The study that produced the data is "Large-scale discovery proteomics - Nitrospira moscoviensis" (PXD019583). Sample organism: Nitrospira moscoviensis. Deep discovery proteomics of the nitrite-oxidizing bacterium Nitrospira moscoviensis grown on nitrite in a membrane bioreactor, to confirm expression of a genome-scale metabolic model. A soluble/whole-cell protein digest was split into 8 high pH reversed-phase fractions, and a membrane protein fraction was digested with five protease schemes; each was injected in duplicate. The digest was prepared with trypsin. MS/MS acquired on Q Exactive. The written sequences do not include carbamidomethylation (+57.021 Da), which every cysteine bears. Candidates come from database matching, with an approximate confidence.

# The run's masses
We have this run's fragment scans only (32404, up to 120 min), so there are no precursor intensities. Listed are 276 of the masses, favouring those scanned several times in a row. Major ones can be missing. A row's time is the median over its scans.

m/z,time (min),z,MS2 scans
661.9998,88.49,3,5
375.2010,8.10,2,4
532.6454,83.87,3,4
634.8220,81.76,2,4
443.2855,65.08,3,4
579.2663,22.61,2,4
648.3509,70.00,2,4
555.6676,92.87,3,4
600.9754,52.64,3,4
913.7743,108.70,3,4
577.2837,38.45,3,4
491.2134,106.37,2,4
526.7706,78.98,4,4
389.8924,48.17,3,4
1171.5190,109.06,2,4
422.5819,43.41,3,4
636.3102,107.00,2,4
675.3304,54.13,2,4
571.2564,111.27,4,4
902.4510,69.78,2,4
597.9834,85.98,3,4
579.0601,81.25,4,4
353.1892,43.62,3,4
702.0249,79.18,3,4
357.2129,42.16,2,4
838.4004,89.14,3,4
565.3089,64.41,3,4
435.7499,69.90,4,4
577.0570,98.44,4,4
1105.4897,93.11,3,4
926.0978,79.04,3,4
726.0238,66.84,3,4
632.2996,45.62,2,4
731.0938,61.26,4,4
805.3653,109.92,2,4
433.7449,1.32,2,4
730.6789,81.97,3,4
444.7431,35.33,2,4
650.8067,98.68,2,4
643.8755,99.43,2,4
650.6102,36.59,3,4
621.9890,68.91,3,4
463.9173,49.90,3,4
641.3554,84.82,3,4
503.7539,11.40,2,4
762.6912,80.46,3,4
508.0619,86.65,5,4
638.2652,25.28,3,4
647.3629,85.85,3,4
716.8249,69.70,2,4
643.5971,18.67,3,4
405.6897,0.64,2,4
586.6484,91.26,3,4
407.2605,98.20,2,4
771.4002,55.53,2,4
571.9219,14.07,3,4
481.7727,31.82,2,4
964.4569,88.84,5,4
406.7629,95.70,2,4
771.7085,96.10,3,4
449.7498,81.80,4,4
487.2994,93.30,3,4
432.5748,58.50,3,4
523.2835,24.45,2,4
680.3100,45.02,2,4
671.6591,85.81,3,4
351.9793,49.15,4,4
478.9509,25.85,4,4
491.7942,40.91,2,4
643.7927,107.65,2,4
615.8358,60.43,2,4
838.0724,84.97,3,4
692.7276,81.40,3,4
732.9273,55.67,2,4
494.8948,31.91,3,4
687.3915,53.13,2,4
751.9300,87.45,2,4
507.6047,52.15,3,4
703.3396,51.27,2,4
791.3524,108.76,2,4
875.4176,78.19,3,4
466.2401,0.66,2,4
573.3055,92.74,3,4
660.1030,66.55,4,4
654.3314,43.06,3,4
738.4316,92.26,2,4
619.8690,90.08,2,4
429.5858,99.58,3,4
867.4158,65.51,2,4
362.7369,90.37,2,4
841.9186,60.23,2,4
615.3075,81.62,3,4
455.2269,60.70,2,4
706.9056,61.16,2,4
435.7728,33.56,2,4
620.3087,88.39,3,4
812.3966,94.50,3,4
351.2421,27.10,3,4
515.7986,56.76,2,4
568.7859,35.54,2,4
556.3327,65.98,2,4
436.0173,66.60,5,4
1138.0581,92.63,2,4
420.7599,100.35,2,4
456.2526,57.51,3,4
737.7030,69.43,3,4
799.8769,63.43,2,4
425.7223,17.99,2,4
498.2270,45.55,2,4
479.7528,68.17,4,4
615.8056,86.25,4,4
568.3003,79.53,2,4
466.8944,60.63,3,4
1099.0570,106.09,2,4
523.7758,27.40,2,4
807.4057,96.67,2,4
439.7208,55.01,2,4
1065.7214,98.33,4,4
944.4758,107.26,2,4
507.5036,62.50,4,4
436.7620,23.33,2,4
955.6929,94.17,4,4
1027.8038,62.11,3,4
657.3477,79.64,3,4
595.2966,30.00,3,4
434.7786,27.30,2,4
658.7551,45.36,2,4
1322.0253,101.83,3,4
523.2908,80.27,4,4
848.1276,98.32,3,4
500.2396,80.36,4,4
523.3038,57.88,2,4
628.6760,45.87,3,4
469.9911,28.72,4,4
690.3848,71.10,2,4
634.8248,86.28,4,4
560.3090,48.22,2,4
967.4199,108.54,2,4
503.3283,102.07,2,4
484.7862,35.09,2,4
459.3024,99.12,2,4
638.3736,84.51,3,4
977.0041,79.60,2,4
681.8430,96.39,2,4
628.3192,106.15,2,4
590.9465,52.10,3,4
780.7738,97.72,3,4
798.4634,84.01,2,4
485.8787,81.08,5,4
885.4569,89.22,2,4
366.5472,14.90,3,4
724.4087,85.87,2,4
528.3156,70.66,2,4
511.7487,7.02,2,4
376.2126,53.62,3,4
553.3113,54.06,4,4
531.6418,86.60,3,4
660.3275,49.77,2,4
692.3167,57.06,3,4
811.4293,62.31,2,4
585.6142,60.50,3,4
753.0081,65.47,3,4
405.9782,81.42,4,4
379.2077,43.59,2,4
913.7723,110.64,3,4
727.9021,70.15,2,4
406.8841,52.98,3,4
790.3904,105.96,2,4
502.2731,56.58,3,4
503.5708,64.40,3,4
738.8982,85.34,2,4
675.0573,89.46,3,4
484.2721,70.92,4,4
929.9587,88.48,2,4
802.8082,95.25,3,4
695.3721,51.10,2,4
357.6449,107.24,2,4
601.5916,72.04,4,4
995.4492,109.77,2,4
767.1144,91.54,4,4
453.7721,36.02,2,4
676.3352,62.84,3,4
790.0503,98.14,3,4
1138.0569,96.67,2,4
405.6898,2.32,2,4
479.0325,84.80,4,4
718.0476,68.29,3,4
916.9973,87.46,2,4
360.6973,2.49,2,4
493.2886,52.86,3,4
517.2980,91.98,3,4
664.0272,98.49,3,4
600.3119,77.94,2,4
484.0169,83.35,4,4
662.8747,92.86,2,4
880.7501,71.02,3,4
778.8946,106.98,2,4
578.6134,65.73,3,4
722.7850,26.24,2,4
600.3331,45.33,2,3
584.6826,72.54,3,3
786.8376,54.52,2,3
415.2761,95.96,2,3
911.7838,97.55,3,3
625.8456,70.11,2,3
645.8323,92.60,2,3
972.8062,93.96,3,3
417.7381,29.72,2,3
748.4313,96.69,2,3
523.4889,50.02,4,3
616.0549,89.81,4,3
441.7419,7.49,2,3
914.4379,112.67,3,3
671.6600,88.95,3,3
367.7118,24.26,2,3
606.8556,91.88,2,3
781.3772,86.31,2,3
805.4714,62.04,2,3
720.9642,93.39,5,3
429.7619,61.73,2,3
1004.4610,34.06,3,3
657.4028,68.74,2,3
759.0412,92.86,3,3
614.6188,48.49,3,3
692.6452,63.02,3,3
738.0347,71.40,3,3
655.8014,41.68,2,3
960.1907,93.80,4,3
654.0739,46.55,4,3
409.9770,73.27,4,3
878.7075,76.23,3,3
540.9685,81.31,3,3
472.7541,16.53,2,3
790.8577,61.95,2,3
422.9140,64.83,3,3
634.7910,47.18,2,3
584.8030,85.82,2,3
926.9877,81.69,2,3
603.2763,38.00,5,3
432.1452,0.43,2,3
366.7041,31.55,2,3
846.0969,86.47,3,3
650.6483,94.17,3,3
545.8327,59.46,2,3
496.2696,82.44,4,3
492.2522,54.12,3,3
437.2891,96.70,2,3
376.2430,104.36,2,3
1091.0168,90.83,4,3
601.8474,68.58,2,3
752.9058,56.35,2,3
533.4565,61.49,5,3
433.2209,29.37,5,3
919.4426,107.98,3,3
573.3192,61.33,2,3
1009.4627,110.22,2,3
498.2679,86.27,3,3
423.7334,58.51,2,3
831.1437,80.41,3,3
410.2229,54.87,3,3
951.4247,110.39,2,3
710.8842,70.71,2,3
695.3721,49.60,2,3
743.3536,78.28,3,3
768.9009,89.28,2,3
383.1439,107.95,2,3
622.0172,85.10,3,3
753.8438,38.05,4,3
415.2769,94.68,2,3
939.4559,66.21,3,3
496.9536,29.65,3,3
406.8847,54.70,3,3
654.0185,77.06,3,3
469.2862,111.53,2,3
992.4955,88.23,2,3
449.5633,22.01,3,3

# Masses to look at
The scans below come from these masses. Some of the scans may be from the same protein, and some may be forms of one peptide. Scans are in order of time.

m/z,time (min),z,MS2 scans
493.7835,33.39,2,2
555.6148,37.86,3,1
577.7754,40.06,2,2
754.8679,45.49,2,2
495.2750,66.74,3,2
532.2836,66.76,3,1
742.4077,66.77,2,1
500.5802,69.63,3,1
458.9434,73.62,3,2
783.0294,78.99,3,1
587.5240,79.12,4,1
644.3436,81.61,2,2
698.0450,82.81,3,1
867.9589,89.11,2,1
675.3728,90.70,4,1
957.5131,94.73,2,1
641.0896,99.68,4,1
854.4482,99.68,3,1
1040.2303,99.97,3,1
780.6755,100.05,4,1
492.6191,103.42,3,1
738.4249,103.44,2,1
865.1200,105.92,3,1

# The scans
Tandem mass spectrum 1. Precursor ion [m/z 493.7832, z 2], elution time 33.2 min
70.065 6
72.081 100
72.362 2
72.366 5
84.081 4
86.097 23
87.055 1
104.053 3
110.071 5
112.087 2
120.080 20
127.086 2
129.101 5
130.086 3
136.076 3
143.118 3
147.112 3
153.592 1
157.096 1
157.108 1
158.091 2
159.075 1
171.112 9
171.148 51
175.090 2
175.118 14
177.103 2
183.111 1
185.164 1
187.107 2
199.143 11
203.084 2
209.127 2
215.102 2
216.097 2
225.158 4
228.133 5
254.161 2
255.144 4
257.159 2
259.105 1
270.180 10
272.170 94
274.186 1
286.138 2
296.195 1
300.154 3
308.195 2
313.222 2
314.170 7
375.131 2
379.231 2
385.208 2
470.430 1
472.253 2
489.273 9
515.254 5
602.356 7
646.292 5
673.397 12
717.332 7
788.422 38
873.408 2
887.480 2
Proposed peptide: VVDALSQVR (0.99)
Assigned peaks:
70.065 6 n/a
72.081 100 immonium V
72.362 2 n/a
72.366 5 n/a
84.081 4 n/a
86.097 23 immonium L/I
87.055 1 n/a
104.053 3 n/a
110.071 5 n/a
112.087 2 immonium R-NH3
120.080 20 n/a
127.086 2 n/a
129.101 5 n/a
130.086 3 n/a
136.076 3 n/a
143.118 3 n/a
147.112 3 n/a
153.592 1 n/a
157.096 1 n/a
157.108 1 y1-H2O
158.091 2 y1-NH3
159.075 1 n/a
171.112 9 n/a
171.148 51 a2
175.090 2 n/a
175.118 14 y1
177.103 2 n/a
183.111 1 n/a
185.164 1 n/a
187.107 2 internal-VD-CO
199.143 11 b2
203.084 2 n/a
209.127 2 n/a
215.102 2 internal-VD
216.097 2 internal-SQ
225.158 4 n/a
228.133 5 internal-QV
254.161 2 n/a
255.144 4 n/a
257.159 2 y2-NH3
259.105 1 n/a
270.180 10 n/a
272.170 94 n/a
274.186 1 y2
286.138 2 internal-VDA
296.195 1 n/a
300.154 3 internal-DAL
308.195 2 n/a
313.222 2 n/a
314.170 7 b3
375.131 2 n/a
379.231 2 n/a
385.208 2 b4
470.430 1 n/a
472.253 2 y4-NH3
489.273 9 y4
515.254 5 n/a
602.356 7 y5
646.292 5 n/a
673.397 12 y6
717.332 7 n/a
788.422 38 y7
873.408 2 n/a
887.480 2 n/a
Likely co-fragmented peptide: LGVAMGADPR [z=2] - 171.112 b2; 270.180 b3; 272.170 y2; 515.254 y5; 646.292 y6; 717.332 y7

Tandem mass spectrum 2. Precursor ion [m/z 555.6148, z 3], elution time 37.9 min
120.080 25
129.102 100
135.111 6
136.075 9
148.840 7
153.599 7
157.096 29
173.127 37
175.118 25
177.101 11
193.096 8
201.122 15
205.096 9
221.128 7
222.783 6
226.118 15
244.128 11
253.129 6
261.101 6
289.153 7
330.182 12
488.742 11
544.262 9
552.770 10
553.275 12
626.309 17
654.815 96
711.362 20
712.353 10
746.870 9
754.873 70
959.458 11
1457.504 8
Proposed peptide: GVSLGFQSTEGEAARR (0.99)
Assigned peaks:
120.080 25 immonium F
129.102 100 a2
135.111 6 n/a
136.075 9 n/a
148.840 7 n/a
153.599 7 n/a
157.096 29 b2
173.127 37 internal-SL-CO
175.118 25 y1
177.101 11 internal-GF-CO
193.096 8 n/a
201.122 15 internal-SL
205.096 9 internal-GF
221.128 7 n/a
222.783 6 n/a
226.118 15 b3-H2O
244.128 11 b3
253.129 6 n/a
261.101 6 n/a
289.153 7 n/a
330.182 12 y6 2+
488.742 11 y9 2+
544.262 9 y10-NH3 2+
552.770 10 y10 2+
553.275 12 y10 2+ isotope
626.309 17 y11 2+
654.815 96 y12 2+
711.362 20 y13 2+
712.353 10 n/a
746.870 9 n/a
754.873 70 y14 2+
959.458 11 y9-NH3
1457.504 8 n/a

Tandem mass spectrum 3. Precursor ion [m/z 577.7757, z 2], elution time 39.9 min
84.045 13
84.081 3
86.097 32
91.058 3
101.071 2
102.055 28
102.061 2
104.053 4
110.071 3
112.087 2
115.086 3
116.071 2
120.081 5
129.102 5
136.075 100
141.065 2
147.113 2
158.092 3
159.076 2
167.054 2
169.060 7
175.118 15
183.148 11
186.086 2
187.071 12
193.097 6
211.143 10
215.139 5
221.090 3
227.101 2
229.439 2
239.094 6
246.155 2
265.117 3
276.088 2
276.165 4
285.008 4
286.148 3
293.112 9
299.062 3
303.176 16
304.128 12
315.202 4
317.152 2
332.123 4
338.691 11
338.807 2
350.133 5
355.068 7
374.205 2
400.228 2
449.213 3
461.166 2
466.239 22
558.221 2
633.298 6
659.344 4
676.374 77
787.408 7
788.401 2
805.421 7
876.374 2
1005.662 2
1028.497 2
Proposed peptide: EGYEPLYGAR (0.99)
Assigned peaks:
84.045 13 immonium E-H2O
84.081 3 n/a
86.097 32 immonium L/I
91.058 3 n/a
101.071 2 n/a
102.055 28 a1
102.061 2 n/a
104.053 4 n/a
110.071 3 n/a
112.087 2 immonium R-NH3
115.086 3 n/a
116.071 2 n/a
120.081 5 n/a
129.102 5 n/a
136.075 100 immonium Y
141.065 2 n/a
147.113 2 n/a
158.092 3 y1-NH3
159.076 2 a2
167.054 2 n/a
169.060 7 b2-H2O
175.118 15 y1
183.148 11 internal-PL-CO
186.086 2 n/a
187.071 12 b2
193.097 6 internal-GY-CO
211.143 10 internal-PL
215.139 5 n/a
221.090 3 internal-GY
227.101 2 internal-EP
229.439 2 n/a
239.094 6 n/a
246.155 2 y2
265.117 3 internal-YE-CO
276.088 2 n/a
276.165 4 n/a
285.008 4 n/a
286.148 3 y3-NH3
293.112 9 internal-YE
299.062 3 n/a
303.176 16 y3
304.128 12 n/a
315.202 4 n/a
317.152 2 n/a
332.123 4 b3-H2O
338.691 11 y6 2+
338.807 2 n/a
350.133 5 b3
355.068 7 n/a
374.205 2 internal-PLY
400.228 2 n/a
449.213 3 y4-NH3
461.166 2 b4-H2O
466.239 22 y4
558.221 2 b5-H2O
633.298 6 n/a
659.344 4 y6-NH3
676.374 77 y6
787.408 7 y7-H2O
788.401 2 n/a
805.421 7 y7
876.374 2 n/a
1005.662 2 n/a
1028.497 2 n/a

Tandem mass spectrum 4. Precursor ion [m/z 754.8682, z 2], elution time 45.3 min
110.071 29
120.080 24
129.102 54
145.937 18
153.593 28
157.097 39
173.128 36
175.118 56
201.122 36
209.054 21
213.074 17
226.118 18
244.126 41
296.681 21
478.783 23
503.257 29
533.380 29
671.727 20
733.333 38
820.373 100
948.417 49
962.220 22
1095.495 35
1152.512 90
Compared with scan 2, the neutral mass is about 156.10 Da lighter. Recurring here: scan 2's b2, b3 and y1.
Proposed peptide: GVSLGFQSTEGEAAR (0.99)
Assigned peaks:
110.071 29 n/a
120.080 24 immonium F
129.102 54 a2
145.937 18 n/a
153.593 28 n/a
157.097 39 b2
173.128 36 internal-SL-CO
175.118 56 y1
201.122 36 internal-SL
209.054 21 n/a
213.074 17 n/a
226.118 18 b3-H2O
244.126 41 b3
296.681 21 n/a
478.783 23 n/a
503.257 29 y5
533.380 29 n/a
671.727 20 n/a
733.333 38 y7
820.373 100 y8
948.417 49 y9
962.220 22 n/a
1095.495 35 y10
1152.512 90 y11

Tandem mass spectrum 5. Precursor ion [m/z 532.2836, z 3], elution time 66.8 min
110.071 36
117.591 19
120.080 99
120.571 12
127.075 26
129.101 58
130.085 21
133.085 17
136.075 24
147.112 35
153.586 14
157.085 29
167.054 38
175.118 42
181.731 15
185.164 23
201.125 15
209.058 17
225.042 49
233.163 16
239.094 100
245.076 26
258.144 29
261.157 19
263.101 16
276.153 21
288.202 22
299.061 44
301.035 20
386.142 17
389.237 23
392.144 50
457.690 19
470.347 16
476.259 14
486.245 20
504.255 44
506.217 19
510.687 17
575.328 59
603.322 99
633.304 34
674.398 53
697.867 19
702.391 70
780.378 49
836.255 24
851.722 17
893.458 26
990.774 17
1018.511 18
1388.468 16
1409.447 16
Proposed peptide: RPYSVVLFDEIEK (0.99)
Assigned peaks:
110.071 36 n/a
117.591 19 n/a
120.080 99 immonium F
120.571 12 n/a
127.075 26 n/a
129.101 58 y1-H2O
130.085 21 y1-NH3
133.085 17 n/a
136.075 24 immonium Y
147.112 35 y1
153.586 14 n/a
157.085 29 n/a
167.054 38 n/a
175.118 42 n/a
181.731 15 n/a
185.164 23 n/a
201.125 15 n/a
209.058 17 n/a
225.042 49 n/a
233.163 16 n/a
239.094 100 n/a
245.076 26 n/a
258.144 29 y2-H2O
261.157 19 n/a
263.101 16 n/a
276.153 21 y2
288.202 22 n/a
299.061 44 n/a
301.035 20 n/a
386.142 17 n/a
389.237 23 y3
392.144 50 internal-FDE
457.690 19 n/a
470.347 16 n/a
476.259 14 a4
486.245 20 b4-H2O
504.255 44 b4
506.217 19 n/a
510.687 17 n/a
575.328 59 a5
603.322 99 b5
633.304 34 y5
674.398 53 a6
697.867 19 n/a
702.391 70 b6
780.378 49 y6
836.255 24 n/a
851.722 17 n/a
893.458 26 y7
990.774 17 n/a
1018.511 18 n/a
1388.468 16 n/a
1409.447 16 n/a

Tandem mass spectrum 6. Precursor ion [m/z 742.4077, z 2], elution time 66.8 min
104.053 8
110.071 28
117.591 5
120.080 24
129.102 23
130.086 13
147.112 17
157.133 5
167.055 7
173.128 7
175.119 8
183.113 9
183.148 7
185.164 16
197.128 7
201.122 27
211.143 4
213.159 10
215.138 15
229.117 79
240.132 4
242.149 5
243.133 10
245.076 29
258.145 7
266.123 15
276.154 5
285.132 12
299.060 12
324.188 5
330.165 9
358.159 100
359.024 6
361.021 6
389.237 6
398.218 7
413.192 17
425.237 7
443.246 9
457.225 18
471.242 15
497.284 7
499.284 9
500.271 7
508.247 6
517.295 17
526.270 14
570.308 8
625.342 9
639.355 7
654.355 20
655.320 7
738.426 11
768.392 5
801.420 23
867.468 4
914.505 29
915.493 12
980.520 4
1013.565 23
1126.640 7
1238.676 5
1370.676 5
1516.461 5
Proposed peptide: IDEIVIFHQLEK (0.99)
Assigned peaks:
104.053 8 n/a
110.071 28 immonium H
117.591 5 n/a
120.080 24 immonium F
129.102 23 y1-H2O
130.086 13 y1-NH3
147.112 17 y1
157.133 5 n/a
167.055 7 n/a
173.128 7 n/a
175.119 8 n/a
183.113 9 n/a
183.148 7 n/a
185.164 16 internal-IV-CO
197.128 7 n/a
201.122 27 a2
211.143 4 n/a
213.159 10 internal-IV
215.138 15 internal-EI-CO
229.117 79 b2
240.132 4 n/a
242.149 5 internal-QL
243.133 10 internal-EI
245.076 29 internal-DE
258.145 7 y2-H2O
266.123 15 internal-HQ
276.154 5 y2
285.132 12 internal-FH
299.060 12 n/a
324.188 5 n/a
330.165 9 a3
358.159 100 b3
359.024 6 n/a
361.021 6 n/a
389.237 6 y3
398.218 7 internal-IFH
413.192 17 internal-FHQ
425.237 7 n/a
443.246 9 a4
457.225 18 internal-DEIV
471.242 15 b4
497.284 7 internal-VIFH
499.284 9 y4-H2O
500.271 7 y4-NH3
508.247 6 internal-HQLE
517.295 17 y4
526.270 14 internal-IFHQ
570.308 8 b5
625.342 9 n/a
639.355 7 n/a
654.355 20 y5
655.320 7 n/a
738.426 11 n/a
768.392 5 n/a
801.420 23 y6
867.468 4 n/a
914.505 29 y7
915.493 12 n/a
980.520 4 n/a
1013.565 23 y8
1126.640 7 n/a
1238.676 5 y10-NH3
1370.676 5 n/a
1516.461 5 n/a

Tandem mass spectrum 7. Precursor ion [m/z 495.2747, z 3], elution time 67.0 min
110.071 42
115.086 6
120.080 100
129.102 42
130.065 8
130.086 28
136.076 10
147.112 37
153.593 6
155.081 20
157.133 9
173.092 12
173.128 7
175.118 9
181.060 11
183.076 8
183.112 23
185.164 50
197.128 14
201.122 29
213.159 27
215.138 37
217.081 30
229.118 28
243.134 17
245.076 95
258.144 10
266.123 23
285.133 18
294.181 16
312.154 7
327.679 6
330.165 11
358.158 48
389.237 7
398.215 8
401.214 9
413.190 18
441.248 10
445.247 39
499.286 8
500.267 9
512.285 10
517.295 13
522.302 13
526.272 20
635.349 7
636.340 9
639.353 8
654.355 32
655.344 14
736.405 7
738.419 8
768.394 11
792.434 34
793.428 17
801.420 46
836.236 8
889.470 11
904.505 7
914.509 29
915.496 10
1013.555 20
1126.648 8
The same neutral mass as scan 6, at another charge and at about the same time. The peaks in common include that scan's b2, b3, y1, y3, y4, y5, y6 and y7.
Proposed peptide: IDEIVIFHQLEK (0.99)
Assigned peaks:
110.071 42 immonium H
115.086 6 n/a
120.080 100 immonium F
129.102 42 y1-H2O
130.065 8 n/a
130.086 28 y1-NH3
136.076 10 n/a
147.112 37 y1
153.593 6 n/a
155.081 20 n/a
157.133 9 n/a
173.092 12 n/a
173.128 7 n/a
175.118 9 n/a
181.060 11 n/a
183.076 8 n/a
183.112 23 n/a
185.164 50 n/a
197.128 14 n/a
201.122 29 a2
213.159 27 n/a
215.138 37 n/a
217.081 30 n/a
229.118 28 b2
243.134 17 n/a
245.076 95 n/a
258.144 10 y2-H2O
266.123 23 n/a
285.133 18 n/a
294.181 16 n/a
312.154 7 n/a
327.679 6 y5 2+
330.165 11 a3
358.158 48 b3
389.237 7 y3
398.215 8 internal-IFH
401.214 9 y6 2+
413.190 18 internal-FHQ
441.248 10 n/a
445.247 39 n/a
499.286 8 y4-H2O
500.267 9 y4-NH3
512.285 10 n/a
517.295 13 y4
522.302 13 n/a
526.272 20 internal-IFHQ
635.349 7 n/a
636.340 9 y5-H2O
639.353 8 n/a
654.355 32 y5
655.344 14 n/a
736.405 7 n/a
738.419 8 n/a
768.394 11 n/a
792.434 34 n/a
793.428 17 n/a
801.420 46 y6
836.236 8 n/a
889.470 11 n/a
904.505 7 n/a
914.509 29 y7
915.496 10 n/a
1013.555 20 n/a
1126.648 8 y9

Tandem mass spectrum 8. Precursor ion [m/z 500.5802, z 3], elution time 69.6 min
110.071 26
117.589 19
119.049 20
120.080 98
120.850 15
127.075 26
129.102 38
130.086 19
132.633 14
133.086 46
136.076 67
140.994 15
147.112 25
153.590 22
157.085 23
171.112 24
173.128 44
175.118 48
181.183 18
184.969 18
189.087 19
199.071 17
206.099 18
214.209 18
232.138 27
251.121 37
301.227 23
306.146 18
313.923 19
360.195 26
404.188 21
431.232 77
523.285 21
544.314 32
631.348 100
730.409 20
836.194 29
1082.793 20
Proposed peptide: MFADYAAVSIANAR (0.90)
Assigned peaks:
110.071 26 n/a
117.589 19 n/a
119.049 20 n/a
120.080 98 immonium F
120.850 15 n/a
127.075 26 n/a
129.102 38 n/a
130.086 19 n/a
132.633 14 n/a
133.086 46 n/a
136.076 67 immonium Y
140.994 15 n/a
147.112 25 n/a
153.590 22 n/a
157.085 23 n/a
171.112 24 internal-AV
173.128 44 n/a
175.118 48 y1
181.183 18 n/a
184.969 18 n/a
189.087 19 n/a
199.071 17 n/a
206.099 18 n/a
214.209 18 n/a
232.138 27 n/a
251.121 37 a2
301.227 23 n/a
306.146 18 n/a
313.923 19 n/a
360.195 26 y3
404.188 21 n/a
431.232 77 y4
523.285 21 n/a
544.314 32 y5
631.348 100 y6
730.409 20 y7
836.194 29 n/a
1082.793 20 n/a

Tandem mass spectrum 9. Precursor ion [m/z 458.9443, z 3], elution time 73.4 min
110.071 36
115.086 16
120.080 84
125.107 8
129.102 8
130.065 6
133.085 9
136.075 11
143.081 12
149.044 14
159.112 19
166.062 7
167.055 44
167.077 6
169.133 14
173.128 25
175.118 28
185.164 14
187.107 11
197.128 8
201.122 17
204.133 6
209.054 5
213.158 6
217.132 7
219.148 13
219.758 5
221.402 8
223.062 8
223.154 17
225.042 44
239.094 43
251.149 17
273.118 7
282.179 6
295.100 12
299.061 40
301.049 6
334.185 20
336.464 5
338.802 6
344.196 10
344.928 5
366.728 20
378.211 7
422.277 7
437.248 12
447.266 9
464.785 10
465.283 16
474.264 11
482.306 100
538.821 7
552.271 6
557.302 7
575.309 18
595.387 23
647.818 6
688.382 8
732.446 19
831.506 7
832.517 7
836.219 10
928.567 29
Proposed peptide: LSVFPVHIPPLR (0.99)
Assigned peaks:
110.071 36 immonium H
115.086 16 n/a
120.080 84 immonium F
125.107 8 n/a
129.102 8 n/a
130.065 6 n/a
133.085 9 n/a
136.075 11 n/a
143.081 12 n/a
149.044 14 n/a
159.112 19 internal-SV-CO
166.062 7 n/a
167.055 44 n/a
167.077 6 n/a
169.133 14 internal-PV-CO
173.128 25 a2
175.118 28 y1
185.164 14 n/a
187.107 11 internal-SV
197.128 8 internal-PV
201.122 17 b2
204.133 6 n/a
209.054 5 n/a
213.158 6 n/a
217.132 7 n/a
219.148 13 n/a
219.758 5 n/a
221.402 8 n/a
223.062 8 n/a
223.154 17 internal-HI-CO
225.042 44 n/a
239.094 43 n/a
251.149 17 internal-HI
273.118 7 n/a
282.179 6 b3-H2O
295.100 12 n/a
299.061 40 n/a
301.049 6 n/a
334.185 20 internal-PVH
336.464 5 n/a
338.802 6 n/a
344.196 10 internal-VFP
344.928 5 n/a
366.728 20 y6 2+
378.211 7 n/a
422.277 7 n/a
437.248 12 n/a
447.266 9 internal-PVHI
464.785 10 y8 2+
465.283 16 y4-NH3
474.264 11 n/a
482.306 100 y4
538.821 7 n/a
552.271 6 n/a
557.302 7 n/a
575.309 18 n/a
595.387 23 y5
647.818 6 n/a
688.382 8 n/a
732.446 19 y6
831.506 7 y7
832.517 7 n/a
836.219 10 n/a
928.567 29 y8

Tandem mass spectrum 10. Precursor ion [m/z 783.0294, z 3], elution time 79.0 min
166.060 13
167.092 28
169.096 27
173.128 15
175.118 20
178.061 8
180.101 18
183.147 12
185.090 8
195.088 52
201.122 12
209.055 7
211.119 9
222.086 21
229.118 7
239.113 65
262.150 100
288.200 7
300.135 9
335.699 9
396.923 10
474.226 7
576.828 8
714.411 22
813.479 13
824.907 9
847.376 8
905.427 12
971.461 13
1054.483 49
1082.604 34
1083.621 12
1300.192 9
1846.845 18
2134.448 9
Proposed peptide: THPAMCVFEYVYFARPDSR at M+1 (0.90)
Assigned peaks:
166.060 13 n/a
167.092 28 n/a
169.096 27 n/a
173.128 15 n/a
175.118 20 y1
178.061 8 n/a
180.101 18 n/a
183.147 12 n/a
185.090 8 n/a
195.088 52 n/a
201.122 12 n/a
209.055 7 n/a
211.119 9 a2
222.086 21 n/a
229.118 7 n/a
239.113 65 b2
262.150 100 y2
288.200 7 n/a
300.135 9 internal-PAM
335.699 9 n/a
396.923 10 n/a
474.226 7 y4
576.828 8 n/a
714.411 22 n/a
813.479 13 n/a
824.907 9 y13 2+
847.376 8 n/a
905.427 12 n/a
971.461 13 n/a
1054.483 49 y17 2+
1082.604 34 n/a
1083.621 12 n/a
1300.192 9 n/a
1846.845 18 n/a
2134.448 9 n/a

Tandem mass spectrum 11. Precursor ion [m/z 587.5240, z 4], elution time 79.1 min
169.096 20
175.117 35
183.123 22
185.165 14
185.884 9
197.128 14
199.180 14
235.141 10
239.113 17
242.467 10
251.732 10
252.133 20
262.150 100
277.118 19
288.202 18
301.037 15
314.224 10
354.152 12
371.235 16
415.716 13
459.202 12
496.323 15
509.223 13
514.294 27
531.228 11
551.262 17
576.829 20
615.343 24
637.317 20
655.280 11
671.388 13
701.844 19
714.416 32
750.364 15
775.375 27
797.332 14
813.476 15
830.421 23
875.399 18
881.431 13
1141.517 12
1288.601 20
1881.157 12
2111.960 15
Proposed peptide: THPAMCVFEYVYFARPDSR at M+1 (0.90)
Assigned peaks:
169.096 20 n/a
175.117 35 y1
183.123 22 n/a
185.165 14 n/a
185.884 9 n/a
197.128 14 n/a
199.180 14 n/a
235.141 10 n/a
239.113 17 b2
242.467 10 n/a
251.732 10 n/a
252.133 20 n/a
262.150 100 y2
277.118 19 n/a
288.202 18 n/a
301.037 15 n/a
314.224 10 n/a
354.152 12 n/a
371.235 16 n/a
415.716 13 y7-H2O 2+
459.202 12 n/a
496.323 15 n/a
509.223 13 n/a
514.294 27 n/a
531.228 11 n/a
551.262 17 n/a
576.829 20 n/a
615.343 24 n/a
637.317 20 y10 2+
655.280 11 n/a
671.388 13 n/a
701.844 19 y11 2+
714.416 32 n/a
750.364 15 n/a
775.375 27 y12 2+
797.332 14 b7
813.476 15 n/a
830.421 23 y7-H2O
875.399 18 n/a
881.431 13 n/a
1141.517 12 n/a
1288.601 20 n/a
1881.157 12 n/a
2111.960 15 n/a

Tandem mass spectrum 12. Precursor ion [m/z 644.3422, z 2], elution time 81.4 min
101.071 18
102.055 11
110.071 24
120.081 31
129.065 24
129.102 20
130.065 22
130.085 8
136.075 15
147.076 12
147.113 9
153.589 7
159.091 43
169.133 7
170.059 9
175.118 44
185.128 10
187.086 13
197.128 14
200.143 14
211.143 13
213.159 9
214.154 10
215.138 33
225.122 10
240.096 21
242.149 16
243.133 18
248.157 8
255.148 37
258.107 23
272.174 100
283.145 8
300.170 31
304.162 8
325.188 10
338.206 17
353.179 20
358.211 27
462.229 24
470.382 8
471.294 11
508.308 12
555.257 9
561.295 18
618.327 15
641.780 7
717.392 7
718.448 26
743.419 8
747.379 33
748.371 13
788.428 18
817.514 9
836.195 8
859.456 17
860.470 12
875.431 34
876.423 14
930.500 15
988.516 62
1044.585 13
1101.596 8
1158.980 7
Proposed peptide: WIIQWVASER (0.99)
Assigned peaks:
101.071 18 immonium Q
102.055 11 immonium E
110.071 24 n/a
120.081 31 n/a
129.065 24 n/a
129.102 20 n/a
130.065 22 n/a
130.085 8 n/a
136.075 15 n/a
147.076 12 n/a
147.113 9 n/a
153.589 7 n/a
159.091 43 immonium W
169.133 7 n/a
170.059 9 n/a
175.118 44 y1
185.128 10 n/a
187.086 13 n/a
197.128 14 n/a
200.143 14 n/a
211.143 13 n/a
213.159 9 n/a
214.154 10 n/a
215.138 33 n/a
225.122 10 n/a
240.096 21 n/a
242.149 16 n/a
243.133 18 n/a
248.157 8 n/a
255.148 37 n/a
258.107 23 n/a
272.174 100 a2
283.145 8 n/a
300.170 31 b2
304.162 8 y2
325.188 10 n/a
338.206 17 n/a
353.179 20 n/a
358.211 27 n/a
462.229 24 y4
470.382 8 n/a
471.294 11 n/a
508.308 12 n/a
555.257 9 n/a
561.295 18 y5
618.327 15 n/a
641.780 7 n/a
717.392 7 n/a
718.448 26 n/a
743.419 8 n/a
747.379 33 y6
748.371 13 n/a
788.428 18 n/a
817.514 9 n/a
836.195 8 n/a
859.456 17 n/a
860.470 12 n/a
875.431 34 y7
876.423 14 n/a
930.500 15 n/a
988.516 62 y8
1044.585 13 n/a
1101.596 8 y9
1158.980 7 n/a

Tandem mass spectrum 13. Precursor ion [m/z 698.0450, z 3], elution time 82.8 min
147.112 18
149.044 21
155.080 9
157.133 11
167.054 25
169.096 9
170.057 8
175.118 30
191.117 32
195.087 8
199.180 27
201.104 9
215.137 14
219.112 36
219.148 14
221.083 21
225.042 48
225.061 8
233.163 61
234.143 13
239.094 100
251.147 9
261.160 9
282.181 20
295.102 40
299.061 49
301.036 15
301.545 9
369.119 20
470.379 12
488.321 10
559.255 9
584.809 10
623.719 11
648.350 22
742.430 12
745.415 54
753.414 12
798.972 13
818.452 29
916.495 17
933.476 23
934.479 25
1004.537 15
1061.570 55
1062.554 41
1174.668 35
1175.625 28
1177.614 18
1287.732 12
Proposed peptide: IFGTDGAAALLGMKPTTLASR at M+1 (0.90)
Assigned peaks:
147.112 18 n/a
149.044 21 n/a
155.080 9 n/a
157.133 11 n/a
167.054 25 n/a
169.096 9 n/a
170.057 8 n/a
175.118 30 y1
191.117 32 n/a
195.087 8 n/a
199.180 27 n/a
201.104 9 n/a
215.137 14 n/a
219.112 36 n/a
219.148 14 n/a
221.083 21 n/a
225.042 48 n/a
225.061 8 n/a
233.163 61 a2
234.143 13 n/a
239.094 100 n/a
251.147 9 n/a
261.160 9 b2
282.181 20 n/a
295.102 40 n/a
299.061 49 n/a
301.036 15 n/a
301.545 9 n/a
369.119 20 n/a
470.379 12 n/a
488.321 10 n/a
559.255 9 n/a
584.809 10 n/a
623.719 11 n/a
648.350 22 n/a
742.430 12 y15-NH3 2+
745.415 54 y7
753.414 12 n/a
798.972 13 n/a
818.452 29 n/a
916.495 17 n/a
933.476 23 n/a
934.479 25 n/a
1004.537 15 y9
1061.570 55 y10
1062.554 41 n/a
1174.668 35 y11
1175.625 28 n/a
1177.614 18 n/a
1287.732 12 y12

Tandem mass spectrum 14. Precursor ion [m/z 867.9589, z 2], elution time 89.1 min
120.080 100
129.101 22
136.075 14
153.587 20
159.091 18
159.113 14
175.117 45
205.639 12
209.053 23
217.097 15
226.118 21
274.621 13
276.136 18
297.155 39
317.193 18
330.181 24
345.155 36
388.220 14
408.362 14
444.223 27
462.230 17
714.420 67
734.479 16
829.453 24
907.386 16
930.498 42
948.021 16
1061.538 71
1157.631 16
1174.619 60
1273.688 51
Proposed peptide: GAFSVVLMTDNGLIAAR (0.99)
Assigned peaks:
120.080 100 immonium F
129.101 22 n/a
136.075 14 n/a
153.587 20 n/a
159.091 18 n/a
159.113 14 n/a
175.117 45 y1
205.639 12 n/a
209.053 23 n/a
217.097 15 n/a
226.118 21 n/a
274.621 13 n/a
276.136 18 b3
297.155 39 n/a
317.193 18 y3
330.181 24 n/a
345.155 36 b4-H2O
388.220 14 n/a
408.362 14 n/a
444.223 27 b5-H2O
462.230 17 b5
714.420 67 y7
734.479 16 n/a
829.453 24 y8
907.386 16 n/a
930.498 42 y9
948.021 16 n/a
1061.538 71 y10
1157.631 16 n/a
1174.619 60 y11
1273.688 51 y12

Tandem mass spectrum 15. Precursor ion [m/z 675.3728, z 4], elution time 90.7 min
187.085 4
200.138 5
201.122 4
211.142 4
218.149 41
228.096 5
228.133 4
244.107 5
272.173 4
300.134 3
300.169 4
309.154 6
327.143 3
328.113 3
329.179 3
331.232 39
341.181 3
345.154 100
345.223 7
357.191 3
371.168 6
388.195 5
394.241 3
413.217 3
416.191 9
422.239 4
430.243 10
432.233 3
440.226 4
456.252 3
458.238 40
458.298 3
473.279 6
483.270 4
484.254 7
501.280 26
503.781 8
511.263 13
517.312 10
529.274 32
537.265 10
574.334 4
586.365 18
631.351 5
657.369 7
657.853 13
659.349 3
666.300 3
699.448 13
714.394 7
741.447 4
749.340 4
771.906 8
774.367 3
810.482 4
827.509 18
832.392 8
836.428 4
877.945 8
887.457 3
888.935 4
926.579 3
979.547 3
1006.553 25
Proposed peptide: RFQPIHVQPPNIDETVQIIQGLR (0.99)
Assigned peaks:
187.085 4 n/a
200.138 5 n/a
201.122 4 n/a
211.142 4 n/a
218.149 41 n/a
228.096 5 n/a
228.133 4 n/a
244.107 5 n/a
272.173 4 n/a
300.134 3 n/a
300.169 4 n/a
309.154 6 internal-PPN
327.143 3 n/a
328.113 3 n/a
329.179 3 internal-TVQ
331.232 39 n/a
341.181 3 n/a
345.154 100 n/a
345.223 7 y3
357.191 3 n/a
371.168 6 n/a
388.195 5 n/a
394.241 3 n/a
413.217 3 n/a
416.191 9 n/a
422.239 4 internal-VQPP
430.243 10 n/a
432.233 3 b3
440.226 4 n/a
456.252 3 y4-NH3
458.238 40 n/a
458.298 3 n/a
473.279 6 y4
483.270 4 n/a
484.254 7 n/a
501.280 26 n/a
503.781 8 b8 2+
511.263 13 n/a
517.312 10 n/a
529.274 32 n/a
537.265 10 internal-PPNID
574.334 4 n/a
586.365 18 y5
631.351 5 n/a
657.369 7 n/a
657.853 13 b11 2+
659.349 3 n/a
666.300 3 n/a
699.448 13 y6
714.394 7 b12 2+
741.447 4 n/a
749.340 4 n/a
771.906 8 b13 2+
774.367 3 n/a
810.482 4 y7-NH3
827.509 18 y7
832.392 8 n/a
836.428 4 b14 2+
877.945 8 b15-H2O 2+
887.457 3 n/a
888.935 4 n/a
926.579 3 y8
979.547 3 n/a
1006.553 25 b8

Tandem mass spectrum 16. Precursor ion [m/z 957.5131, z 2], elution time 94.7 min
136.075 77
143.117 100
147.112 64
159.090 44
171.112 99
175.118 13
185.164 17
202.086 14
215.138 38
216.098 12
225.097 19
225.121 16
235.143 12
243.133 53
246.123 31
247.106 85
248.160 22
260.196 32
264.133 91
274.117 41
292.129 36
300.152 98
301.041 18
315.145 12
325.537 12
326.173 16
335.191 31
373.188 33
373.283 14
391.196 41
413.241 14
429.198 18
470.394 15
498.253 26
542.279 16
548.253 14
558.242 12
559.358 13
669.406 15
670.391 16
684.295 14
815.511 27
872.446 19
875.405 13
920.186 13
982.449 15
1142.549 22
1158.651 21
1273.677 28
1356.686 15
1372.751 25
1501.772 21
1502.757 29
Proposed peptide: GIEIEVDDEVKQWLIK (0.99)
Assigned peaks:
136.075 77 n/a
143.117 100 a2
147.112 64 y1
159.090 44 immonium W
171.112 99 b2
175.118 13 n/a
185.164 17 n/a
202.086 14 n/a
215.138 38 internal-IE-CO
216.098 12 n/a
225.097 19 n/a
225.121 16 internal-IE-H2O
235.143 12 n/a
243.133 53 internal-IE
246.123 31 n/a
247.106 85 n/a
248.160 22 n/a
260.196 32 y2
264.133 91 n/a
274.117 41 n/a
292.129 36 n/a
300.152 98 b3
301.041 18 n/a
315.145 12 internal-QW
325.537 12 n/a
326.173 16 n/a
335.191 31 n/a
373.188 33 n/a
373.283 14 y3
391.196 41 n/a
413.241 14 b4
429.198 18 n/a
470.394 15 n/a
498.253 26 n/a
542.279 16 b5
548.253 14 n/a
558.242 12 n/a
559.358 13 y4
669.406 15 n/a
670.391 16 y5-NH3
684.295 14 n/a
815.511 27 y6
872.446 19 y14 2+
875.405 13 n/a
920.186 13 n/a
982.449 15 b9-H2O
1142.549 22 n/a
1158.651 21 y9
1273.677 28 y10
1356.686 15 n/a
1372.751 25 y11
1501.772 21 y12
1502.757 29 n/a

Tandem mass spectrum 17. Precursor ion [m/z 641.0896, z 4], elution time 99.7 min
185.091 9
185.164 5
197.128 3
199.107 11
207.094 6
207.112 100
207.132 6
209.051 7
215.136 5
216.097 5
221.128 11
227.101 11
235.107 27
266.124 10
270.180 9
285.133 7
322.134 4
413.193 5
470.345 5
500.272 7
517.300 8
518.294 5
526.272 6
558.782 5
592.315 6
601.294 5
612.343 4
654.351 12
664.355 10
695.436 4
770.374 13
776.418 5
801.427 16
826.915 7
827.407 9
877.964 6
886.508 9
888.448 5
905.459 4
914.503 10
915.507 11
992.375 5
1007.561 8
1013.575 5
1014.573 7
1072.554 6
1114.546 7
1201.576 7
Compared with scan 7, this peptide measures about 1077.53 Da heavier. The peaks in common include that scan's y4, y5, y6 and y7.
Proposed peptide: SFSPEFLNRIDEIVIFHQLEK (0.90)
Assigned peaks:
185.091 9 internal-SP
185.164 5 n/a
197.128 3 n/a
199.107 11 internal-PE-CO
207.094 6 n/a
207.112 100 a2
207.132 6 n/a
209.051 7 n/a
215.136 5 n/a
216.097 5 n/a
221.128 11 n/a
227.101 11 internal-PE
235.107 27 b2
266.124 10 internal-HQ
270.180 9 n/a
285.133 7 internal-FH
322.134 4 b3
413.193 5 internal-FHQ
470.345 5 n/a
500.272 7 y4-NH3
517.300 8 y4
518.294 5 n/a
526.272 6 internal-IFHQ
558.782 5 n/a
592.315 6 n/a
601.294 5 internal-PEFLN
612.343 4 n/a
654.351 12 y5
664.355 10 n/a
695.436 4 n/a
770.374 13 n/a
776.418 5 y19 3+
801.427 16 y6
826.915 7 n/a
827.407 9 n/a
877.964 6 n/a
886.508 9 n/a
888.448 5 n/a
905.459 4 n/a
914.503 10 y7
915.507 11 y7 isotope
992.375 5 n/a
1007.561 8 y16 2+
1013.575 5 y8
1014.573 7 n/a
1072.554 6 n/a
1114.546 7 n/a
1201.576 7 n/a

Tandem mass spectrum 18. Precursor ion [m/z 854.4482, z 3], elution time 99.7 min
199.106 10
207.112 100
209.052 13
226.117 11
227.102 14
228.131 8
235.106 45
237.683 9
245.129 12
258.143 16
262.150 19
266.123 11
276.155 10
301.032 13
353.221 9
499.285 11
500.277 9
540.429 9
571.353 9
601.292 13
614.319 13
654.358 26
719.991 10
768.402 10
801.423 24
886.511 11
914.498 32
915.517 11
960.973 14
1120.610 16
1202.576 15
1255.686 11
Same neutral mass as scan 17, in a different charge state and at about the same time. The peaks in common include that scan's b2, y5, y6 and y7.
Proposed peptide: SFSPEFLNRIDEIVIFHQLEK (0.90)
Assigned peaks:
199.106 10 internal-PE-CO
207.112 100 a2
209.052 13 n/a
226.117 11 n/a
227.102 14 internal-PE
228.131 8 n/a
235.106 45 b2
237.683 9 n/a
245.129 12 n/a
258.143 16 y2-H2O
262.150 19 n/a
266.123 11 internal-HQ
276.155 10 y2
301.032 13 n/a
353.221 9 n/a
499.285 11 y4-H2O
500.277 9 y4-NH3
540.429 9 n/a
571.353 9 n/a
601.292 13 internal-PEFLN
614.319 13 n/a
654.358 26 y5
719.991 10 n/a
768.402 10 n/a
801.423 24 y6
886.511 11 n/a
914.498 32 y7
915.517 11 n/a
960.973 14 n/a
1120.610 16 y18 2+
1202.576 15 n/a
1255.686 11 y10

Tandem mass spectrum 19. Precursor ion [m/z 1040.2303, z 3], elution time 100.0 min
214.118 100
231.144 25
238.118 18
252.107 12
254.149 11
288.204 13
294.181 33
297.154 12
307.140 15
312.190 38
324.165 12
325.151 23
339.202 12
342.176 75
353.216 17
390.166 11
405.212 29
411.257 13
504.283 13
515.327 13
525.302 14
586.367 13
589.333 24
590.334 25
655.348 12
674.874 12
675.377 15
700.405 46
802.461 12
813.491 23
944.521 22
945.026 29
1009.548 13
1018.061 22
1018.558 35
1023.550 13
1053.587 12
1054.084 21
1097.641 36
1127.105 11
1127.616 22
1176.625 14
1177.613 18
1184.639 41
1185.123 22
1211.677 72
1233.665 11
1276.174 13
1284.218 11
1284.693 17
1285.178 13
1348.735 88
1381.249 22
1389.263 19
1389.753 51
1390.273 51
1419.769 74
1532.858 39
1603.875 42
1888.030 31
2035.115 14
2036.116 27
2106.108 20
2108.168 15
Proposed peptide: NVQPLTVNFAFGNLALAHNGNLINAQVLR (0.99)
Assigned peaks:
214.118 100 b2
231.144 25 n/a
238.118 18 n/a
252.107 12 internal-HN
254.149 11 n/a
288.204 13 y2
294.181 33 internal-PLT-H2O
297.154 12 n/a
307.140 15 n/a
312.190 38 internal-PLT
324.165 12 b3-H2O
325.151 23 b3-NH3
339.202 12 internal-QPL
342.176 75 b3
353.216 17 n/a
390.166 11 n/a
405.212 29 n/a
411.257 13 internal-PLTV
504.283 13 n/a
515.327 13 y4
525.302 14 internal-PLTVN
586.367 13 y5
589.333 24 n/a
590.334 25 n/a
655.348 12 n/a
674.874 12 y12 2+
675.377 15 y12 2+ isotope
700.405 46 y6
802.461 12 y15 2+
813.491 23 y7
944.521 22 y18 2+
945.026 29 y18 2+ isotope
1009.548 13 y19-NH3 2+
1018.061 22 y19 2+
1018.558 35 y19 2+ isotope
1023.550 13 n/a
1053.587 12 y20 2+
1054.084 21 y20 2+ isotope
1097.641 36 y10
1127.105 11 y21 2+
1127.616 22 y21 2+ isotope
1176.625 14 n/a
1177.613 18 n/a
1184.639 41 n/a
1185.123 22 n/a
1211.677 72 y11
1233.665 11 y23 2+
1276.174 13 n/a
1284.218 11 n/a
1284.693 17 n/a
1285.178 13 n/a
1348.735 88 y12
1381.249 22 n/a
1389.263 19 y26 2+
1389.753 51 y26 2+ isotope
1390.273 51 n/a
1419.769 74 y13
1532.858 39 y14
1603.875 42 y15
1888.030 31 y18
2035.115 14 y19
2036.116 27 y19 isotope
2106.108 20 n/a
2108.168 15 n/a

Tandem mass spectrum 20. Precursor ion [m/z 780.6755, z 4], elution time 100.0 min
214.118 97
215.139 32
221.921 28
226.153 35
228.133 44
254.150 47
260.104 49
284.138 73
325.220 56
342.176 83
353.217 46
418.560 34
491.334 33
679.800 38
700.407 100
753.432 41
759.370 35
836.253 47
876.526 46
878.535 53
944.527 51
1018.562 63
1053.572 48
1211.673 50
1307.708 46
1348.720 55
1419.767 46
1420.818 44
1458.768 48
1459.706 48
Proposed peptide: NVQPLTVNFAFGNLALAHNGNLINAQVLR at M+1 (0.90)
Assigned peaks:
214.118 97 b2
215.139 32 n/a
221.921 28 n/a
226.153 35 n/a
228.133 44 n/a
254.150 47 n/a
260.104 49 n/a
284.138 73 n/a
325.220 56 n/a
342.176 83 b3
353.217 46 n/a
418.560 34 n/a
491.334 33 n/a
679.800 38 n/a
700.407 100 y6
753.432 41 n/a
759.370 35 n/a
836.253 47 n/a
876.526 46 n/a
878.535 53 n/a
944.527 51 y18 2+
1018.562 63 n/a
1053.572 48 y20 2+
1211.673 50 y11
1307.708 46 n/a
1348.720 55 y12
1419.767 46 y13
1420.818 44 n/a
1458.768 48 n/a
1459.706 48 n/a

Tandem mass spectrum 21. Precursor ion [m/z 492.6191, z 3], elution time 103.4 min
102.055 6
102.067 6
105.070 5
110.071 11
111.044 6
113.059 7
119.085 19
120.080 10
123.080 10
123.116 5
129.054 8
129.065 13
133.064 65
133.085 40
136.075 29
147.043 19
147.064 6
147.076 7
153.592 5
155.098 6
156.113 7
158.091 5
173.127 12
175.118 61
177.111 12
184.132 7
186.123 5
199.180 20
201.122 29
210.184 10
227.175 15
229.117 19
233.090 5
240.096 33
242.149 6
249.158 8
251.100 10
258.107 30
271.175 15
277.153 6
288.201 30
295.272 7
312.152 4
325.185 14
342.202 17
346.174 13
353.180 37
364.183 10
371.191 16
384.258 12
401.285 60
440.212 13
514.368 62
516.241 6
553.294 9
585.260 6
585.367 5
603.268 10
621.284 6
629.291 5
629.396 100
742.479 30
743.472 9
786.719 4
Proposed peptide: EQLYSILDILIR (0.99)
Assigned peaks:
102.055 6 a1
102.067 6 n/a
105.070 5 n/a
110.071 11 n/a
111.044 6 n/a
113.059 7 n/a
119.085 19 n/a
120.080 10 n/a
123.080 10 n/a
123.116 5 n/a
129.054 8 n/a
129.065 13 n/a
133.064 65 n/a
133.085 40 n/a
136.075 29 immonium Y
147.043 19 n/a
147.064 6 n/a
147.076 7 n/a
153.592 5 n/a
155.098 6 n/a
156.113 7 n/a
158.091 5 y1-NH3
173.127 12 internal-SI-CO
175.118 61 y1
177.111 12 n/a
184.132 7 n/a
186.123 5 n/a
199.180 20 internal-IL-CO
201.122 29 internal-SI
210.184 10 n/a
227.175 15 internal-IL
229.117 19 internal-LD
233.090 5 internal-YS-H2O
240.096 33 b2-H2O
242.149 6 internal-QL
249.158 8 internal-LY-CO
251.100 10 internal-YS
258.107 30 b2
271.175 15 y2-NH3
277.153 6 internal-LY
288.201 30 y2
295.272 7 n/a
312.152 4 n/a
325.185 14 n/a
342.202 17 internal-ILD
346.174 13 internal-LYS-H2O
353.180 37 b3-H2O
364.183 10 internal-LYS
371.191 16 b3
384.258 12 y3-NH3
401.285 60 y3
440.212 13 n/a
514.368 62 y4
516.241 6 b4-H2O
553.294 9 n/a
585.260 6 n/a
585.367 5 n/a
603.268 10 b5-H2O
621.284 6 b5
629.291 5 n/a
629.396 100 y5
742.479 30 y6
743.472 9 n/a
786.719 4 n/a

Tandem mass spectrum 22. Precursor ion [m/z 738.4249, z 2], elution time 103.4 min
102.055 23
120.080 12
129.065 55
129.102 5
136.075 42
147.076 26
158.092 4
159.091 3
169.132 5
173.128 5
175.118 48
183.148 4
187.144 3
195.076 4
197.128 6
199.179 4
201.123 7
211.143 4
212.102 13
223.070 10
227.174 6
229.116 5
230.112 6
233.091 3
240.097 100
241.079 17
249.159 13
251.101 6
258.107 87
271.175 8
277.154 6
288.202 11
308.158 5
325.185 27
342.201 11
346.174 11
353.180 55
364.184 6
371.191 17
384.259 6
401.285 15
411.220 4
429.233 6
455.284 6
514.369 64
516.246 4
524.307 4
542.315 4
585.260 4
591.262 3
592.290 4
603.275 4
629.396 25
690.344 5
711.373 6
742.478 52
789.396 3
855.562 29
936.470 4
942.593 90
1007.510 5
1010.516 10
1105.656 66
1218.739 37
Same neutral mass as scan 21, in a different charge state and at about the same time. Shared peaks include scan 21's b2, b3, y1, y2, y3, y4, y5 and y6.
Proposed peptide: EQLYSILDILIR (0.99)
Assigned peaks:
102.055 23 a1
120.080 12 n/a
129.065 55 n/a
129.102 5 n/a
136.075 42 immonium Y
147.076 26 n/a
158.092 4 y1-NH3
159.091 3 n/a
169.132 5 n/a
173.128 5 internal-SI-CO
175.118 48 y1
183.148 4 n/a
187.144 3 n/a
195.076 4 n/a
197.128 6 n/a
199.179 4 internal-IL-CO
201.123 7 internal-SI
211.143 4 n/a
212.102 13 n/a
223.070 10 n/a
227.174 6 internal-IL
229.116 5 internal-LD
230.112 6 a2
233.091 3 internal-YS-H2O
240.097 100 b2-H2O
241.079 17 b2-NH3
249.159 13 internal-LY-CO
251.101 6 internal-YS
258.107 87 b2
271.175 8 y2-NH3
277.154 6 internal-LY
288.202 11 y2
308.158 5 n/a
325.185 27 n/a
342.201 11 internal-ILD
346.174 11 internal-LYS-H2O
353.180 55 b3-H2O
364.184 6 internal-LYS
371.191 17 b3
384.259 6 y3-NH3
401.285 15 y3
411.220 4 n/a
429.233 6 internal-SILD
455.284 6 internal-ILDI
514.369 64 y4
516.246 4 b4-H2O
524.307 4 n/a
542.315 4 n/a
585.260 4 n/a
591.262 3 n/a
592.290 4 n/a
603.275 4 b5-H2O
629.396 25 y5
690.344 5 n/a
711.373 6 n/a
742.478 52 y6
789.396 3 n/a
855.562 29 y7
936.470 4 n/a
942.593 90 y8
1007.510 5 n/a
1010.516 10 n/a
1105.656 66 y9
1218.739 37 y10

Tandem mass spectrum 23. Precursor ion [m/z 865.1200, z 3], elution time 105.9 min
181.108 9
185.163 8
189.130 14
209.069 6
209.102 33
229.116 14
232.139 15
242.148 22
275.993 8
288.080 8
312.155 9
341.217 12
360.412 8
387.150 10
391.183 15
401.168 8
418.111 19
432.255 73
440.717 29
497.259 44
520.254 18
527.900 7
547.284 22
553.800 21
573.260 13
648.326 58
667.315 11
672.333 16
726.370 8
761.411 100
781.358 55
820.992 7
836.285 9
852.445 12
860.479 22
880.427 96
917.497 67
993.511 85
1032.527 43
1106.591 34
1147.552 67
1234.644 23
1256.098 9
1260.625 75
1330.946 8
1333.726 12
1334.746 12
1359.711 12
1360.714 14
Proposed peptide: AHPDVFNVLLQVLDDGVLTDSLGR (0.99)
Assigned peaks:
181.108 9 a2
185.163 8 n/a
189.130 14 n/a
209.069 6 n/a
209.102 33 b2
229.116 14 internal-LD
232.139 15 y2
242.148 22 internal-LQ
275.993 8 n/a
288.080 8 internal-DDG
312.155 9 internal-PDV
341.217 12 internal-LQV
360.412 8 n/a
387.150 10 internal-DDGV
391.183 15 b7 2+
401.168 8 internal-LDDG
418.111 19 n/a
432.255 73 y4
440.717 29 b8 2+
497.259 44 b9 2+
520.254 18 b5
527.900 7 n/a
547.284 22 y5
553.800 21 b10 2+
573.260 13 internal-PDVFN
648.326 58 y6
667.315 11 b6
672.333 16 internal-PDVFNV
726.370 8 n/a
761.411 100 y7
781.358 55 b7
820.992 7 n/a
836.285 9 n/a
852.445 12 n/a
860.479 22 y8
880.427 96 b8
917.497 67 y9
993.511 85 b9
1032.527 43 y10
1106.591 34 b10
1147.552 67 y11
1234.644 23 b11
1256.098 9 n/a
1260.625 75 y12
1330.946 8 n/a
1333.726 12 b12
1334.746 12 n/a
1359.711 12 y13
1360.714 14 y13 isotope

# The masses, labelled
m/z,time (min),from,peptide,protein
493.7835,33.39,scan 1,VVDALSQVR,purF
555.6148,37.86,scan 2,GVSLGFQSTEGEAARR,clpC
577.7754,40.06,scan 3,EGYEPLYGAR,clpC
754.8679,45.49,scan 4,GVSLGFQSTEGEAAR,clpC
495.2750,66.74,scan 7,IDEIVIFHQLEK,clpC
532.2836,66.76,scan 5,RPYSVVLFDEIEK,clpC
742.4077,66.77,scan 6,IDEIVIFHQLEK,clpC
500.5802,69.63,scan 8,MFADYAAVSIANAR,"Transcriptional regulator, NifA subfamily, Fis Family (A0A0K2GHW8)"
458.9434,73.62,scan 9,LSVFPVHIPPLR,"Transcriptional regulator, NifA subfamily, Fis Family (A0A0K2GHW8)"
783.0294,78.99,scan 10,THPAMCVFEYVYFARPDSR at M+1,purF
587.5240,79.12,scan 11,THPAMCVFEYVYFARPDSR at M+1,purF
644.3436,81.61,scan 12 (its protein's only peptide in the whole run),WIIQWVASER,Lipid A biosynthesis N-terminal domain-containing protein (A0A0K2GIW4) (rests on one peptide)
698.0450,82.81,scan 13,IFGTDGAAALLGMKPTTLASR at M+1,"Transcriptional regulator, NifA subfamily, Fis Family (A0A0K2GHW8)"
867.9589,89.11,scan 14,GAFSVVLMTDNGLIAAR,purF
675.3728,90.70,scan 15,RFQPIHVQPPNIDETVQIIQGLR,clpC
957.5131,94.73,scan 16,GIEIEVDDEVKQWLIK,clpC
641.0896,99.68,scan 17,SFSPEFLNRIDEIVIFHQLEK,clpC
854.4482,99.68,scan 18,SFSPEFLNRIDEIVIFHQLEK,clpC
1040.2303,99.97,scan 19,NVQPLTVNFAFGNLALAHNGNLINAQVLR,purF
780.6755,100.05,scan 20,NVQPLTVNFAFGNLALAHNGNLINAQVLR at M+1,purF
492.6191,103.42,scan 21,EQLYSILDILIR,clpC
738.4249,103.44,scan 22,EQLYSILDILIR,clpC
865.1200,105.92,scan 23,AHPDVFNVLLQVLDDGVLTDSLGR,clpC

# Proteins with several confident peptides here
- Scans 1, 10, 11, 14, 19 and 20: 4 peptides of Amidophosphoribosyltransferase (purF, A0A0K2GAX0). These scans cover residues 99-127, 162-187 and 246-264 of its 476 residues.
- Scans 2, 3, 4, 5, 6, 7, 15, 16, 17, 18, 21, 22 and 23: 10 peptides of Negative regulator of genetic competence ClpC/MecB (clpC, A0A0K2GD33). These scans cover residues 330-352, 606-642, 665-680, 692-724 and 734-759 of its 808 residues.
- Scans 8, 9 and 13: 3 peptides of Transcriptional regulator, NifA subfamily, Fis Family (NITMOv2_4144, A0A0K2GHW8). These scans cover residues 168-181, 374-385 and 498-518 of its 531 residues.